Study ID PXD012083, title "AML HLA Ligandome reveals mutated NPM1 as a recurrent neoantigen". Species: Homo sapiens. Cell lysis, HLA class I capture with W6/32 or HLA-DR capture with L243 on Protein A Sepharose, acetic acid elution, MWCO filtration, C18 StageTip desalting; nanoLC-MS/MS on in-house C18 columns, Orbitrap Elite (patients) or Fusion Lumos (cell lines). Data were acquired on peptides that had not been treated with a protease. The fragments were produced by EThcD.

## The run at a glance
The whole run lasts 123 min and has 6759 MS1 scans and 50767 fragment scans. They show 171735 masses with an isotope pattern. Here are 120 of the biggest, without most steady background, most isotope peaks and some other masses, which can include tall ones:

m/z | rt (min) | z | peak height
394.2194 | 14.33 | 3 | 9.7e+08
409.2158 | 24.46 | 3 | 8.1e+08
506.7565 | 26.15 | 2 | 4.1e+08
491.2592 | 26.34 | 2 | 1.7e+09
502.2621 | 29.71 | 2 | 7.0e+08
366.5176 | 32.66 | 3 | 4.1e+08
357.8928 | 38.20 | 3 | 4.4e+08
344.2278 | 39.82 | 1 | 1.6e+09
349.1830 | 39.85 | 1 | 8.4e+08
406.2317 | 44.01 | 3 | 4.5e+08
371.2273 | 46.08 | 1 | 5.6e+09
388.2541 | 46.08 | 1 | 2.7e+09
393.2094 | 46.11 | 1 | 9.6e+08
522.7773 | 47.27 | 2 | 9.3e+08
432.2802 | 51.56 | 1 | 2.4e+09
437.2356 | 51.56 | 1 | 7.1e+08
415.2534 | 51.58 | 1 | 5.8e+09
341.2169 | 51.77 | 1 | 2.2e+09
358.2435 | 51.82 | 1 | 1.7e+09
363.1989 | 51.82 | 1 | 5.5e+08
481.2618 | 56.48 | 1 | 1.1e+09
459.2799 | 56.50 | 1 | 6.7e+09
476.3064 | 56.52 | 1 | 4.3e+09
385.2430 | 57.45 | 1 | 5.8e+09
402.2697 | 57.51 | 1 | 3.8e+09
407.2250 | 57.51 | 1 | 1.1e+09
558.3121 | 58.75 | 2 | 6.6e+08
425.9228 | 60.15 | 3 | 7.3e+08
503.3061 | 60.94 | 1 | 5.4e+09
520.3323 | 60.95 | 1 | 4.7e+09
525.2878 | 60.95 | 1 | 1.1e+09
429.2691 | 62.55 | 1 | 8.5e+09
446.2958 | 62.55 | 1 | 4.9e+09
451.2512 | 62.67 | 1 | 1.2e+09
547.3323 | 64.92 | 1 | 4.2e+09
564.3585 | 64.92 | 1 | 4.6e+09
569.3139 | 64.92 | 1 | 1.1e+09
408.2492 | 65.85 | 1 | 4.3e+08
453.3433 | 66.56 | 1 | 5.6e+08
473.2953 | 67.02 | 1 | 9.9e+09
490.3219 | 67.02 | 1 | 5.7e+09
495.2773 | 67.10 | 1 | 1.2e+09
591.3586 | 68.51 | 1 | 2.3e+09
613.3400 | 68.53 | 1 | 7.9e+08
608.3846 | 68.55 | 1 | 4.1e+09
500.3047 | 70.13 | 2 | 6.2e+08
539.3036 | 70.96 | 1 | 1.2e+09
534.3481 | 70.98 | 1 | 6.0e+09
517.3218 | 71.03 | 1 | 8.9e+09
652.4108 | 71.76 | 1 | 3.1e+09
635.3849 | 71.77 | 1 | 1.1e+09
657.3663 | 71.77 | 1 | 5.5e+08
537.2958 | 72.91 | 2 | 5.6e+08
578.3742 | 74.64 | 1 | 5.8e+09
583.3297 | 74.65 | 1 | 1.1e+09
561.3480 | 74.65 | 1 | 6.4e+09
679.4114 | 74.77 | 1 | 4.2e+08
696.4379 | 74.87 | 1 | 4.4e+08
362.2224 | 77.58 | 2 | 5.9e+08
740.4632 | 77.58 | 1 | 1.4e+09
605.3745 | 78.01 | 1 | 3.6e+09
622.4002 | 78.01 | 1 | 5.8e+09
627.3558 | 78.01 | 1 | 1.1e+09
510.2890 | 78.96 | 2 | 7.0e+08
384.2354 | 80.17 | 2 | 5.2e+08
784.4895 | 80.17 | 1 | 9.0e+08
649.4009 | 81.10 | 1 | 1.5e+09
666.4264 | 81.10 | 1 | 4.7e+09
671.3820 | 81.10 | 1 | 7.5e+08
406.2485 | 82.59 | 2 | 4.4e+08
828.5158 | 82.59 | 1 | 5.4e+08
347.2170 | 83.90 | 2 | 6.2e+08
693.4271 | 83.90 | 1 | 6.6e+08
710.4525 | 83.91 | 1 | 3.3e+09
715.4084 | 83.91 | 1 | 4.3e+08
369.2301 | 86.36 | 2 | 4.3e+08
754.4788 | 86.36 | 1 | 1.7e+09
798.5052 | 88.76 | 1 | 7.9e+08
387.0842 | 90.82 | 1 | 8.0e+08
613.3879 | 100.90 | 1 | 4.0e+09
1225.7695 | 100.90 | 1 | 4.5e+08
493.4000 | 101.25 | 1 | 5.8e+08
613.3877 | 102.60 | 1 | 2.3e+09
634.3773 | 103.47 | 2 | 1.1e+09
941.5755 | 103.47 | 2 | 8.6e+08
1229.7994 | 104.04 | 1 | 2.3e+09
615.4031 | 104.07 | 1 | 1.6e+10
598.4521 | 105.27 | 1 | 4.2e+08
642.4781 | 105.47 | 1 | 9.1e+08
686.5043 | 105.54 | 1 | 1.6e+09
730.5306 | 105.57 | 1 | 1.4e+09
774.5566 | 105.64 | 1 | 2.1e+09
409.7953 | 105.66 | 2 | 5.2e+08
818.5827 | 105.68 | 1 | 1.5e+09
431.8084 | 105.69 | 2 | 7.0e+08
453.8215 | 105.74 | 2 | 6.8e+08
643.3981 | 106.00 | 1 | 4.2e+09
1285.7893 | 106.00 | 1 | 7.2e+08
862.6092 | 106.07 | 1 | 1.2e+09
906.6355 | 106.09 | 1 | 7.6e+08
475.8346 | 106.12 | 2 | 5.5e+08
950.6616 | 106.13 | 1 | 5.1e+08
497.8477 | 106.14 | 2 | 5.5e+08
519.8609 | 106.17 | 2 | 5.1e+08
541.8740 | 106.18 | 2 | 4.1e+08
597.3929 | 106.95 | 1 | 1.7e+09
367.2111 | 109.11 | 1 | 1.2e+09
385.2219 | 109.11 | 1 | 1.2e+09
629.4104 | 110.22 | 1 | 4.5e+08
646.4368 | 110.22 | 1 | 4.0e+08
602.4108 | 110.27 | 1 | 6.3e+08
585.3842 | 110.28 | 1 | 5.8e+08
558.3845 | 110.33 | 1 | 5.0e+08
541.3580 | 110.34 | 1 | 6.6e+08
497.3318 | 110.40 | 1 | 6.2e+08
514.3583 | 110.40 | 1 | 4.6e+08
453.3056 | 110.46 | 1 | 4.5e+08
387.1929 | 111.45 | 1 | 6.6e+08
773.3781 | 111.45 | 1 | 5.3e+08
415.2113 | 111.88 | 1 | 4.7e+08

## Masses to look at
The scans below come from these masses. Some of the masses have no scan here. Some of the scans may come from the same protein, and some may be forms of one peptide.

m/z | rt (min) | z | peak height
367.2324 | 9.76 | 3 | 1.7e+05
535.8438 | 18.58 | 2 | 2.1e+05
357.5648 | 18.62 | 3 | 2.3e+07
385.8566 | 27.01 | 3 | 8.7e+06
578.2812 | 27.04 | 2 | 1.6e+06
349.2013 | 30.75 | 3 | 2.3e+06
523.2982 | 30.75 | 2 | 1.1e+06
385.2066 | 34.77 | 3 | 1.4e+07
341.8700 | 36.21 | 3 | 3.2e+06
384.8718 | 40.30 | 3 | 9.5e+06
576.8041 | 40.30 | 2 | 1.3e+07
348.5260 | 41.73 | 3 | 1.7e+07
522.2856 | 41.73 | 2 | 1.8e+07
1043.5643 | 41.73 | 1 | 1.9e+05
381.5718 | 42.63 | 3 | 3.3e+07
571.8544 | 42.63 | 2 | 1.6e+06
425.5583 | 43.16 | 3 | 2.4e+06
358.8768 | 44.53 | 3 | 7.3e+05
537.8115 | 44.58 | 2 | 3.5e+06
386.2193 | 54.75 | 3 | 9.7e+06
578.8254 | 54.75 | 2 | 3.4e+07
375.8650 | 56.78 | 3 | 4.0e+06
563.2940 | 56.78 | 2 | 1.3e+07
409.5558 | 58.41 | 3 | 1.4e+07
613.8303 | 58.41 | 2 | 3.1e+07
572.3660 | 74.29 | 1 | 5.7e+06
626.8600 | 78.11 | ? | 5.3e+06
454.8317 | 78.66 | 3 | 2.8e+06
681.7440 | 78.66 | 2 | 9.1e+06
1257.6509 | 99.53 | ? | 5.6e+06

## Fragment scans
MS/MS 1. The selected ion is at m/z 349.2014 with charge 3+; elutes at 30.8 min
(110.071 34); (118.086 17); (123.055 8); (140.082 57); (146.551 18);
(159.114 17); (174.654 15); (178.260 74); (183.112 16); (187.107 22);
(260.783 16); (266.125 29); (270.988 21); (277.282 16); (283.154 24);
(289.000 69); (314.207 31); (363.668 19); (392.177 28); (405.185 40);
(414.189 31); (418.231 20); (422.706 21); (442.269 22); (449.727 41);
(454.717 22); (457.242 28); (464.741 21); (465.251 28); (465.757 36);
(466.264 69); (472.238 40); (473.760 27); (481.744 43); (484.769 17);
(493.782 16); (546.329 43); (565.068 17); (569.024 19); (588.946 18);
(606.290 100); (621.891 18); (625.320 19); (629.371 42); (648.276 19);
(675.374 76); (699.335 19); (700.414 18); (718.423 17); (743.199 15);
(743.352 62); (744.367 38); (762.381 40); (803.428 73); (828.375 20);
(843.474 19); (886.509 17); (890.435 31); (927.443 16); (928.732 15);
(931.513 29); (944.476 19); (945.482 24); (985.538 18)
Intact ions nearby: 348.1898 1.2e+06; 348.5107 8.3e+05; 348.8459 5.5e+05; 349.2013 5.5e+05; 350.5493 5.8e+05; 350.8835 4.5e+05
Matched peaks:
mz,ion
473.760,y8 2+
629.371,z5
843.474,z7 +VD
465.757,z8 2+ +S
187.107,b2 +VS
418.231,c4
546.329,c5 +K
675.374,c6 +E
803.428,c7 +Q
931.513,c8 +K
466.264,c8 2+
465.251,y8-NH3 2+
159.114,a2
472.238,int VDKE
ID: VSVDKEQKL
Confidence in the match: secure

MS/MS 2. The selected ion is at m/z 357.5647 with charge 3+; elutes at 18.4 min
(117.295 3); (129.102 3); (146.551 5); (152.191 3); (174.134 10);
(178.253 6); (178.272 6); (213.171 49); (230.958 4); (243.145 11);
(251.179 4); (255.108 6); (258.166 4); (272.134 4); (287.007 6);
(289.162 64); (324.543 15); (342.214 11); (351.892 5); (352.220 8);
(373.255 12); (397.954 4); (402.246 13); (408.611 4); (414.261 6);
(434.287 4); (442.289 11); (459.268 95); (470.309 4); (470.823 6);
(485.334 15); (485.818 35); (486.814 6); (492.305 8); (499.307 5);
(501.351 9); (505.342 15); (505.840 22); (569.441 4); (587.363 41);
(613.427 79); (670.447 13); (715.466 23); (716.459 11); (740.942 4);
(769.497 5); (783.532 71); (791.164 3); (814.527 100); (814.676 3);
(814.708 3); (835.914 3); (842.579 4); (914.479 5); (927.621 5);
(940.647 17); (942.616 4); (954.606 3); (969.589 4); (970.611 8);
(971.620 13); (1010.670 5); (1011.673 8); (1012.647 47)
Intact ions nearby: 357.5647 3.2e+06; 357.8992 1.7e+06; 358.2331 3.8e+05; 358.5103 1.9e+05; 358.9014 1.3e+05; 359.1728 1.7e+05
Matched peaks:
mz,ion
373.255,y3 +VRV
501.351,y4 +K
251.179,y4 2+
258.166,z2 +RV
485.334,z4 +KV
613.427,z5 +K
670.447,z6 +G
783.532,z7 +L
272.134,b2 +DR
289.162,c2 +DR
402.246,c3 +L
459.268,c4 +G
587.363,c5 +K
814.527,c7 +KV
485.818,c8 2+ +R
940.647,z8+H
255.108,b2-NH3
351.892,parent-NH3 3+
ID: DRLGKKVRV
Confidence in the match: secure

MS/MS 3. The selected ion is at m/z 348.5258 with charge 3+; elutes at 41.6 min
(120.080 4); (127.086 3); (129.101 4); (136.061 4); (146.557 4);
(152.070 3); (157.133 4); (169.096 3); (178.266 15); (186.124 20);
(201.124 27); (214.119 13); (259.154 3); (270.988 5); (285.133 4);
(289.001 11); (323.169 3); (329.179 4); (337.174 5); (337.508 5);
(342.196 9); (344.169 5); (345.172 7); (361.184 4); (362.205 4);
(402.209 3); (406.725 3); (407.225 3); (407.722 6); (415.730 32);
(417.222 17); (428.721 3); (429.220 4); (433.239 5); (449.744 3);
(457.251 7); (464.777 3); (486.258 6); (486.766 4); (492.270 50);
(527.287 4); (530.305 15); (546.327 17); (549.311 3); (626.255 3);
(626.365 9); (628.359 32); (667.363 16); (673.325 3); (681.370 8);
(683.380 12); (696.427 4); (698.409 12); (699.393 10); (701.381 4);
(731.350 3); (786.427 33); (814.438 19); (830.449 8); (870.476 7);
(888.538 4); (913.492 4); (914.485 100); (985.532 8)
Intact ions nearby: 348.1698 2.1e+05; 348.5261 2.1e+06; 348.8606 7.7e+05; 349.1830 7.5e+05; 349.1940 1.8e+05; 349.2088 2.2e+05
Matched peaks:
mz,ion
362.205,y3 +SQK
433.239,y4 +A
546.327,y5 +I
683.380,y6 +H
342.196,y6 2+
830.449,y7 +F
415.730,y7 2+
259.154,z2 +QK
417.222,z4 +AS
530.305,z5 +I
667.363,z6 +H
814.438,z7 +F
407.722,z7 2+
913.492,z8 +V
457.251,z8 2+
214.119,b2 +NV
361.184,b3 +F
628.359,c5
699.393,c6 +A
786.427,c7 +S
914.485,c8 +Q
129.101,y1-H2O
345.172,y3-NH3
406.725,y7-H2O 2+
186.124,a2
285.133,int FH
120.080,immonium F
ID: NVFHIASQK
Confidence in the match: secure

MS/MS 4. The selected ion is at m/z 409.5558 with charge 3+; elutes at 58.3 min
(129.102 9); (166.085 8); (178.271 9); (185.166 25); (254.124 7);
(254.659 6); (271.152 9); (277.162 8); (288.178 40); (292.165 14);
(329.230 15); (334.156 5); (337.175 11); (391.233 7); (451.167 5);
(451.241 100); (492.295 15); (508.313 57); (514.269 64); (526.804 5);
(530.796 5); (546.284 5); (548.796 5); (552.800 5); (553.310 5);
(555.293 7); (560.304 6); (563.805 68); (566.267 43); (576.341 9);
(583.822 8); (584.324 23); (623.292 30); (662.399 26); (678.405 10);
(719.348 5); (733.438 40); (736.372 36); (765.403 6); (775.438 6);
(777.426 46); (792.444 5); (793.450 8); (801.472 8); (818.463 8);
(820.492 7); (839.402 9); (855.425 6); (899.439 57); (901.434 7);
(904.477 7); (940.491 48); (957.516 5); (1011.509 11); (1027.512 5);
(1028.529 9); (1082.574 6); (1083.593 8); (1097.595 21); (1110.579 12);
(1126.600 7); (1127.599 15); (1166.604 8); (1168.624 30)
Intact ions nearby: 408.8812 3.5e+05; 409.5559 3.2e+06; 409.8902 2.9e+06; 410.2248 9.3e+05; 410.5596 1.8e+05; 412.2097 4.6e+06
Matched peaks:
mz,ion
508.313,y4
254.659,y4 2+
793.450,y7 +DGI
329.230,z3 +KVV
492.295,z4 +Y
662.399,z6 +GI
777.426,z7 +D
940.491,z8 +Y
548.796,z9 2+ +R
271.152,b2 +NR
719.348,b6
555.293,b9 2+ +YKV
288.178,c2 +NR
451.241,c3 +Y
566.267,c4 +D
623.292,c5 +G
736.372,c6 +I
899.439,c7 +Y
514.269,c8 2+ +K
1126.600,c9 +V
563.805,c9 2+
775.438,y7-H2O
1097.595,z9+H
254.124,b2-NH3
546.284,b9-H2O 2+
292.165,int YK
391.233,int YKV
ID: NRYDGIYKVV
Confidence in the match: secure

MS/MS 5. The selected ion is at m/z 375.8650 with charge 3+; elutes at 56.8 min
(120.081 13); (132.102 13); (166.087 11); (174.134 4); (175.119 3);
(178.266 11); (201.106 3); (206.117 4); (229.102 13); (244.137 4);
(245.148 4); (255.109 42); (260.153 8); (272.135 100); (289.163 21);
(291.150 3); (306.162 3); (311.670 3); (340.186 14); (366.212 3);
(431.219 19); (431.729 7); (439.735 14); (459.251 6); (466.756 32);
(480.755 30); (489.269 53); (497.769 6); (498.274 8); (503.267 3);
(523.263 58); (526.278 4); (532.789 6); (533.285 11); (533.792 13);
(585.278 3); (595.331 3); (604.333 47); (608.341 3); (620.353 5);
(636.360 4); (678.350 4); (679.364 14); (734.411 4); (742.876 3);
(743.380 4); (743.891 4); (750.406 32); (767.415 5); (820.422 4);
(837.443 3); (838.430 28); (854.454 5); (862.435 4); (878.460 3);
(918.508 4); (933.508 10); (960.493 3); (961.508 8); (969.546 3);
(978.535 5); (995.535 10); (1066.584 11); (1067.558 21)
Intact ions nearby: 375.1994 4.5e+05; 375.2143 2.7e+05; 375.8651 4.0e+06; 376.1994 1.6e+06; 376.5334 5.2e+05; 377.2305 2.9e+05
Matched peaks:
mz,ion
166.087,y1 +F
620.353,y5
767.415,y6 +F
854.454,y7 +S
604.333,z5
838.430,z7 +SF
497.769,z8 2+ +R
272.135,b2 +DR
431.219,b7 2+
960.493,b8 +V
480.755,b8 2+
289.163,c2 +DR
523.263,c4 +SF
679.364,c5 +R
340.186,c5 2+
750.406,c6 +A
878.460,c7 +Q
439.735,c7 2+
489.269,c8 2+ +V
255.109,b2-NH3
244.137,a2
120.081,immonium F
ID: DRSFRAQVF
Confidence in the match: secure

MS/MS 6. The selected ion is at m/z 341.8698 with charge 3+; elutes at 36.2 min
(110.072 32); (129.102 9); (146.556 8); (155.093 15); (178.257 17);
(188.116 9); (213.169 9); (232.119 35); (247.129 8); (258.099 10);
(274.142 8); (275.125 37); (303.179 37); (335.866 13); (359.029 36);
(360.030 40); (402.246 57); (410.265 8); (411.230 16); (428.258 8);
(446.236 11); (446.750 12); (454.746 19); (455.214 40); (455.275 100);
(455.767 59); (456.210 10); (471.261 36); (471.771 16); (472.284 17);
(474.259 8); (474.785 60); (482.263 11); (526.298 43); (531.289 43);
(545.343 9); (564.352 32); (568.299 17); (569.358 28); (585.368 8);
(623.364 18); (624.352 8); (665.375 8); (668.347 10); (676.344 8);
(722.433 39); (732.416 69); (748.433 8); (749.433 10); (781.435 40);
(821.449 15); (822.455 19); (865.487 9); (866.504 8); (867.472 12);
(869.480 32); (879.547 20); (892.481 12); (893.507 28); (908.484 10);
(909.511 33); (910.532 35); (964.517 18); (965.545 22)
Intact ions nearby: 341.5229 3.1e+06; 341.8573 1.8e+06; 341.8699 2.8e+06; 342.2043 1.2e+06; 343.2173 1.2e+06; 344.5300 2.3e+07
Matched peaks:
mz,ion
623.364,z5
722.433,z6 +V
446.750,b7 2+
303.179,c2 +ER
402.246,c3 +V
531.289,c4 +E
668.347,c5 +H
781.435,c6 +I
455.275,c7 2+ +K
879.547,z7+H
335.866,parent-H2O 3+
110.072,immonium H
ID: ERVEHIKL
Confidence in the match: secure

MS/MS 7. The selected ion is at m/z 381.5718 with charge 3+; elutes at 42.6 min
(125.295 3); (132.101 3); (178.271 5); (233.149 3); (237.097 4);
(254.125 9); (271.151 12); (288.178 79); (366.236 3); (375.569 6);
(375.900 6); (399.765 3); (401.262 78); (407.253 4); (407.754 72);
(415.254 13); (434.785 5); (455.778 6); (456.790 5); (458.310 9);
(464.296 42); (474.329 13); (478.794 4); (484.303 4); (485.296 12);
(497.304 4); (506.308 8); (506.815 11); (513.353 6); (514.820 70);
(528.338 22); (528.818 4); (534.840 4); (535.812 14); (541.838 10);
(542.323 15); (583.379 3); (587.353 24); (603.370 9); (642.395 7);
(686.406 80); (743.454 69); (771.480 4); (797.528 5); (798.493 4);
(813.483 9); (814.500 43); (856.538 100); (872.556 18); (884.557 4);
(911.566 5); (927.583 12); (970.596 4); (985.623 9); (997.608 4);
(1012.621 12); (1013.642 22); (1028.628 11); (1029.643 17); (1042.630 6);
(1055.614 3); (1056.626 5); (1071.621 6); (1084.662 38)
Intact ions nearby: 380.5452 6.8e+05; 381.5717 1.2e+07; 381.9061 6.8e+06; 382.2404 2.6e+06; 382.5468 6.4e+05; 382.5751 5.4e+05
Matched peaks:
mz,ion
132.101,y1 +L
233.149,y2 +T
474.329,y4 +KL
603.370,y5 +E
872.556,y7 +LR
458.310,z4
587.353,z5 +E
743.454,z6 +R
856.538,z7 +L
271.151,b2 +NR
455.778,b7 2+
506.308,b8 2+ +T
288.178,c2 +NR
401.262,c3 +L
686.406,c5 +RE
814.500,c6 +K
407.754,c6 2+
927.583,c7 +L
464.296,c7 2+
1028.628,c8 +T
514.820,c8 2+
1013.642,z8+H
254.125,b2-NH3
497.304,b8-H2O 2+
375.569,parent-H2O 3+
375.900,parent-NH3 3+
ID: NRLREKLTL
Confidence in the match: secure

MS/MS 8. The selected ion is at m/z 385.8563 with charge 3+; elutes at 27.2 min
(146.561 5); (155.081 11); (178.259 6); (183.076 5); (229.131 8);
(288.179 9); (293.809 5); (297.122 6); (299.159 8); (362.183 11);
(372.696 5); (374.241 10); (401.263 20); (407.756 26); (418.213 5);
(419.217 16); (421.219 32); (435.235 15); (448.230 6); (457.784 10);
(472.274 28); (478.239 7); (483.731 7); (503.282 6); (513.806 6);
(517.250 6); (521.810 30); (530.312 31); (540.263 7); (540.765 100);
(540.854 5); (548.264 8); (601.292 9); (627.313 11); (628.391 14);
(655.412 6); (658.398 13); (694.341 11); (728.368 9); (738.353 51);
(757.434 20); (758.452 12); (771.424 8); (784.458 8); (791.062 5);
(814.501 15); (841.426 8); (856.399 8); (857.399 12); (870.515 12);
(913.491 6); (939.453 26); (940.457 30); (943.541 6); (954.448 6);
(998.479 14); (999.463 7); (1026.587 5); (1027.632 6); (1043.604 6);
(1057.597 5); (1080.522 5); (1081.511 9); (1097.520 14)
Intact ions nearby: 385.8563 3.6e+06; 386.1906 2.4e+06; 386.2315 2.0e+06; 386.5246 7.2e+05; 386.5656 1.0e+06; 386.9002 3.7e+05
Matched peaks:
mz,ion
435.235,y3 +YPR
372.696,y6 2+ +TAH
841.426,y7 +P
421.219,y7 2+
478.239,y8 2+ +N
419.217,z3 +YPR
627.313,z5 +AH
728.368,z6 +T
939.453,z8 +NP
601.292,c6
738.353,c7 +H
998.479,c9 +YP
418.213,y3-NH3
940.457,z8+H
183.076,b2-H2O
297.122,b3-H2O
ID: EANPTAHYPR
Confidence in the match: secure

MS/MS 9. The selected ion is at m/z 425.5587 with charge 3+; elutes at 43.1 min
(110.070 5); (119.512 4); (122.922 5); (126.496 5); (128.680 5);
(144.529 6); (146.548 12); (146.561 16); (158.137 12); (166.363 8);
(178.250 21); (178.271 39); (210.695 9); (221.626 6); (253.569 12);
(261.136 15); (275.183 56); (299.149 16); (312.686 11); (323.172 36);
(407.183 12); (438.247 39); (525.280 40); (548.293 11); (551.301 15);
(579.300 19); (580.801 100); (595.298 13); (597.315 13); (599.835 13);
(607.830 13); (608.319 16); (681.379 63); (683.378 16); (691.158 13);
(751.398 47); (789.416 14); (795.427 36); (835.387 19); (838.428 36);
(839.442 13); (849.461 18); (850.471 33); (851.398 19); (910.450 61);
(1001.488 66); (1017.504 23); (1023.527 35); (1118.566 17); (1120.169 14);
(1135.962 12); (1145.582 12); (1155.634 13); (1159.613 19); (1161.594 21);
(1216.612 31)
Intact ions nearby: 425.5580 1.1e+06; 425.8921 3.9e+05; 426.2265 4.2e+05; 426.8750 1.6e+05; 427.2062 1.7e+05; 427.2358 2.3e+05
Matched peaks:
mz,ion
1017.504,y8
595.298,z5
751.398,z6 +R
838.428,z7 +S
1001.488,z8 +Y
579.300,z9 2+ +R
275.183,c2 +TR
438.247,c3 +Y
525.280,c4 +S
681.379,c5 +R
795.427,c6 +N
910.450,c7 +D
1023.527,c8 +L
580.801,c9 2+ +H
839.442,z7+H
110.070,immonium H
ID: TRYSRNDLHL
Confidence in the match: secure

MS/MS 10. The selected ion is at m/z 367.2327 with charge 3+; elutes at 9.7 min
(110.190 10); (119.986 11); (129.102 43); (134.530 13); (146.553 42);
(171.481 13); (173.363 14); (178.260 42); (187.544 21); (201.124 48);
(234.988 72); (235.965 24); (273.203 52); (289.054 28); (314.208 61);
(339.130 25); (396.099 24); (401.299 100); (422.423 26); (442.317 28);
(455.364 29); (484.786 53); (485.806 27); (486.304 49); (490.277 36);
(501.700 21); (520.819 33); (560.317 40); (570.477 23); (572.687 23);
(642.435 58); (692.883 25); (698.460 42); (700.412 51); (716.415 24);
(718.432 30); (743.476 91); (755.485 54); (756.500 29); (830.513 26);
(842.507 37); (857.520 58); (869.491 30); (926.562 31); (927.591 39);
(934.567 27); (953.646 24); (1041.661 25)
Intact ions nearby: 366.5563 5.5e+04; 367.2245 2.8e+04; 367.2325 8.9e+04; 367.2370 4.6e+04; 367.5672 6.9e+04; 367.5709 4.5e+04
Matched peaks:
mz,ion
486.304,y9 2+
560.317,z5
442.317,c4
642.435,c6 +VT
743.476,c7 +T
857.520,c8 +N
485.806,c9 2+ +L
129.102,y1-H2O
ID: KAKPVTTNLK
Confidence in the match: secure

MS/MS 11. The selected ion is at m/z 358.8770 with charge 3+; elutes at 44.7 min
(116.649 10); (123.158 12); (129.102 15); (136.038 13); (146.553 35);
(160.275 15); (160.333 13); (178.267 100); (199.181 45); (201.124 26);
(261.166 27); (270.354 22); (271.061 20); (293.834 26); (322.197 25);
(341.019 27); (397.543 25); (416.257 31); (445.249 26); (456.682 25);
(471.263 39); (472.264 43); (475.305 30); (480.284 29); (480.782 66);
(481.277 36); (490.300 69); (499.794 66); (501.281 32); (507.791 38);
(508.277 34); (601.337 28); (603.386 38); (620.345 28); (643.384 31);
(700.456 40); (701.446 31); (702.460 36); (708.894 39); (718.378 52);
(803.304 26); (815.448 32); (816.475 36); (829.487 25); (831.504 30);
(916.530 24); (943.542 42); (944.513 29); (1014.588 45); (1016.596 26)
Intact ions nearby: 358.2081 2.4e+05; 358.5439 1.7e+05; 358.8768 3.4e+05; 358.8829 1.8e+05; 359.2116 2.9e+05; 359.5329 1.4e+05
Matched peaks:
mz,ion
601.337,z5
815.448,z7 +LT
472.264,b8 2+
261.166,c2 +SR
475.305,c4 +LT
603.386,c5 +K
702.460,c6 +V
831.504,c7 +E
416.257,c7 2+
480.782,c8 2+ +E
816.475,z7+H
ID: SRLTKVEEL
Confidence in the match: secure

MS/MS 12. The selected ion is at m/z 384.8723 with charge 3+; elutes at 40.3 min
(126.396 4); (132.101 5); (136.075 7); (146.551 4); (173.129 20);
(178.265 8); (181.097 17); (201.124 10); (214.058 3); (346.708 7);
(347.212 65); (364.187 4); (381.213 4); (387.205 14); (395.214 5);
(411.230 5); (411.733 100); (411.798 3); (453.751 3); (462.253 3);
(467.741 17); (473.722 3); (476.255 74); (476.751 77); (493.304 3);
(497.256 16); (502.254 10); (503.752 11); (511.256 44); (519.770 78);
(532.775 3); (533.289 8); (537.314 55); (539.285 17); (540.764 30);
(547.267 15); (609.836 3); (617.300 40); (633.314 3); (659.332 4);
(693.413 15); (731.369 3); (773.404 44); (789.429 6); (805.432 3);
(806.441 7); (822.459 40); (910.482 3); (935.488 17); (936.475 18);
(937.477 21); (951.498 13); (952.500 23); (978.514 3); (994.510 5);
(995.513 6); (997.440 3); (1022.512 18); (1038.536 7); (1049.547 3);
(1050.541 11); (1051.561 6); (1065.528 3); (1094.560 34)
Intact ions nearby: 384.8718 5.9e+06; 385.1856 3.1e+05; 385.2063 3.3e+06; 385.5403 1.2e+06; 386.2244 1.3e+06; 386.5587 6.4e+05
Matched peaks:
mz,ion
132.101,y1 +L
789.429,y6
395.214,y6 2+
476.751,y7 2+ +Y
533.289,y8 2+ +L
617.300,z5
773.404,z6 +R
387.205,z6 2+
936.475,z7 +Y
1049.547,z8 +L
201.124,b2 +SL
364.187,b3 +Y
805.432,b6 +RRE
467.741,b7 2+ +E
511.256,b8 2+ +S
381.213,c3 +SLY
537.314,c4 +R
693.413,c5 +R
347.212,c5 2+
822.459,c6 +E
411.733,c6 2+
951.498,c7 +E
476.255,c7 2+
1038.536,c8 +S
519.770,c8 2+
937.477,z7+H
502.254,b8-H2O 2+
173.129,a2
136.075,immonium Y
ID: SLYRREESL
Confidence in the match: secure

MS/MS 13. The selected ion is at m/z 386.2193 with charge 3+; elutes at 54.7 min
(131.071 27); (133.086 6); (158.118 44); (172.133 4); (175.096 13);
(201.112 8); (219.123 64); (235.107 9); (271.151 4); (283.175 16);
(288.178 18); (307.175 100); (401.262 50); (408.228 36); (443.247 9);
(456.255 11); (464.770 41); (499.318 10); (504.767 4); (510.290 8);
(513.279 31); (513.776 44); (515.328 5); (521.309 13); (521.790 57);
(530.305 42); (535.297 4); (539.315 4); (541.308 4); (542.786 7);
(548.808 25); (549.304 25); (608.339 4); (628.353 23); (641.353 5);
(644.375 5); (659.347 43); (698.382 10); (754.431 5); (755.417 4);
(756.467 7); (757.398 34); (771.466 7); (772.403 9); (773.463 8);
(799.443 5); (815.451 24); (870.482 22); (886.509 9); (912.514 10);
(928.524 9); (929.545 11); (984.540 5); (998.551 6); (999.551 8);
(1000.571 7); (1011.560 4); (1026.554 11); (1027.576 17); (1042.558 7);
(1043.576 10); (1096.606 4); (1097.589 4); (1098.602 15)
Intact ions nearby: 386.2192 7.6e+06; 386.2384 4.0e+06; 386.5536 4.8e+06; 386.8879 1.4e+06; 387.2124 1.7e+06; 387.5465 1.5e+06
Matched peaks:
mz,ion
515.328,y4
644.375,y5 +E
886.509,y7 +IE
499.318,z4
628.353,z5 +E
757.398,z6 +E
870.482,z7 +I
271.151,b2 +NR
513.279,b4 +IE
456.255,b7 2+ +ERL
288.178,c2 +NR
401.262,c3 +I
530.305,c4 +E
659.347,c5 +E
815.451,c6 +R
408.228,c6 2+
928.524,c7 +L
464.770,c7 2+
521.790,c8 2+ +N
504.767,b8-NH3 2+
ID: NRIEERLNL
Confidence in the match: secure

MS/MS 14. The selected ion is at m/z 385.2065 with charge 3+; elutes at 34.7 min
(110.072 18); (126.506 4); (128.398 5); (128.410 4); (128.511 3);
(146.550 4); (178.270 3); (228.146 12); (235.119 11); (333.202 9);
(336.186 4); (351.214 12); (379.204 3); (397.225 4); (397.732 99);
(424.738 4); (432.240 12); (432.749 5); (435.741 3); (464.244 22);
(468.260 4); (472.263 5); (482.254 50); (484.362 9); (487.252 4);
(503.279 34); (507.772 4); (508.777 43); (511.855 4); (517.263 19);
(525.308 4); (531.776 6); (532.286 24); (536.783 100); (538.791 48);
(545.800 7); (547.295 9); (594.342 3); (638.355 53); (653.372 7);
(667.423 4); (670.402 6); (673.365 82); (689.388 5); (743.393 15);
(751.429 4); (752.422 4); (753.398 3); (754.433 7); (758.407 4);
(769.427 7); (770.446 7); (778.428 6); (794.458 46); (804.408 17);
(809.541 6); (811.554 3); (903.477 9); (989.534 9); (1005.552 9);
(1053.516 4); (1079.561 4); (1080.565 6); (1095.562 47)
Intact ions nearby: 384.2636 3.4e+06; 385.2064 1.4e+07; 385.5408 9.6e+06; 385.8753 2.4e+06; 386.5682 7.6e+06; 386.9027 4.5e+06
Matched peaks:
mz,ion
689.388,y5
508.777,y8 2+ +PVM
517.263,z4
673.365,z5 +R
804.408,z6 +M
903.477,z7 +V
235.119,b2 +HP
351.214,c3 +HPV
482.254,c4 +M
638.355,c5 +R
794.458,c6 +R
397.732,c6 2+
1005.552,c8 +NP
503.279,c8 2+
379.204,parent-H2O 3+
110.072,immonium H
ID: HPVMRRNPF
Confidence in the match: secure

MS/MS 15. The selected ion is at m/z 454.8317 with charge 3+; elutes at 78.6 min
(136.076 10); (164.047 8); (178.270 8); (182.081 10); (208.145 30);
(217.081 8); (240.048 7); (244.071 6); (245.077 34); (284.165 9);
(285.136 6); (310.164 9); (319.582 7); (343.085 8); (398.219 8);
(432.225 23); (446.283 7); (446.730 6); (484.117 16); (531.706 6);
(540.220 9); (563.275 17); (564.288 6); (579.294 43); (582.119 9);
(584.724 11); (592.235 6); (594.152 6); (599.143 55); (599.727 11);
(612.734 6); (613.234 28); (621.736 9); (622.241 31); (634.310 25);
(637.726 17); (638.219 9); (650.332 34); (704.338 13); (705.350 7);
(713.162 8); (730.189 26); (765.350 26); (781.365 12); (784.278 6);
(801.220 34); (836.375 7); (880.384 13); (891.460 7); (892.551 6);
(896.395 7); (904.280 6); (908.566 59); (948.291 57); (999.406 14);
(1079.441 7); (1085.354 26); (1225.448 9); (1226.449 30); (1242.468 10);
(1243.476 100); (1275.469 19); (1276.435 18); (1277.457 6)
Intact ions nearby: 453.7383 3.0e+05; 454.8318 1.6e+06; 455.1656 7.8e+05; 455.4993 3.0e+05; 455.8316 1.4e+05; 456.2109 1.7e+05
Matched peaks:
mz,ion
182.081,y1 +Y
432.225,y3 +HI
579.294,y4 +F
650.332,y5 +A
563.275,z4
634.310,z5 +A
1243.476,z10
622.241,z10 2+
713.162,b6
730.189,c6
801.220,c7 +A
948.291,c8 +F
1085.354,c9 +H
599.727,c10 2+ +I
217.081,int DE-CO
245.077,int DE
285.136,int FH
398.219,int FHI
136.076,immonium Y
ID: CDECDM[+15.9949]AFHIY
Confidence in the match: secure

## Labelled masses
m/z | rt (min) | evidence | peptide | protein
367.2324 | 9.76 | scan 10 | KAKPVTTNLK | RBIS
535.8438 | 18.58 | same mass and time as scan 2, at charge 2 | DRLGKKVRV | UBL5
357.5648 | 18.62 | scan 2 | DRLGKKVRV | UBL5
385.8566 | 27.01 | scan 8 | EANPTAHYPR | NDN
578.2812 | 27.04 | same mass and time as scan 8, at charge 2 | EANPTAHYPR | NDN
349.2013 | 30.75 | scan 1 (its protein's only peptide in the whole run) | VSVDKEQKL | MIS18A (rests on one peptide)
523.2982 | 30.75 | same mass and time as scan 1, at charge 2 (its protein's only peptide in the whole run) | VSVDKEQKL | MIS18A (rests on one peptide)
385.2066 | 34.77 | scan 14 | HPVMRRNPF | CHST11
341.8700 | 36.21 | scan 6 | ERVEHIKL | MCCC2
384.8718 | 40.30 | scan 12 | SLYRREESL | NUP133
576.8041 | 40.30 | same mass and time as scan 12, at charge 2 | SLYRREESL | NUP133
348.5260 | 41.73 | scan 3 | NVFHIASQK | RBIS
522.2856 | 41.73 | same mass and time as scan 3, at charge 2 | NVFHIASQK | RBIS
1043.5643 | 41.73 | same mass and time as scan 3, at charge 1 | NVFHIASQK | RBIS
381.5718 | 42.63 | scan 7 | NRLREKLTL | MRPL33
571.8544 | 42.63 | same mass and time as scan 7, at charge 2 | NRLREKLTL | MRPL33
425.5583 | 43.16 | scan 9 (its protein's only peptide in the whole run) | TRYSRNDLHL | CEP97 (rests on one peptide)
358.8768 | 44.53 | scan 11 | SRLTKVEEL | UHRF1
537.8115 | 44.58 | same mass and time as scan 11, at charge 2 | SRLTKVEEL | UHRF1
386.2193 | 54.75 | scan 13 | NRIEERLNL | MSH2
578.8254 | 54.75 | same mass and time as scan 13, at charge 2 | NRIEERLNL | MSH2
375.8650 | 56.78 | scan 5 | DRSFRAQVF | UHRF1
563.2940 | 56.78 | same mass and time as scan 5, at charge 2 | DRSFRAQVF | UHRF1
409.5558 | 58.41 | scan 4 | NRYDGIYKVV | UHRF1 (or a close relative)
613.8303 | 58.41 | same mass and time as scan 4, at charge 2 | NRYDGIYKVV | UHRF1 (or a close relative)
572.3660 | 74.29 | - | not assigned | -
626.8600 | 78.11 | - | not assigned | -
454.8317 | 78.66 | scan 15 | CDECDM[+15.9949]AFHIY | UHRF1
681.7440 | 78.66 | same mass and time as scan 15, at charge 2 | CDECDM[+15.9949]AFHIY | UHRF1
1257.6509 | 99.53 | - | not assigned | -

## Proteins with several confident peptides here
- Scans 3 and 10: 2 peptides of Ribosomal biogenesis factor (RBIS, Q8N0T1). These scans cover residues 13-21 and 28-37 of its 100 residues.
- Scans 4, 5, 11 and 15: 4 peptides of E3 ubiquitin-protein ligase UHRF1 (UHRF1, Q96T88). These scans cover residues 20-28, 333-343, 553-562 and 749-757 of its 793 residues. 1 of the peptides could also come from a close relative.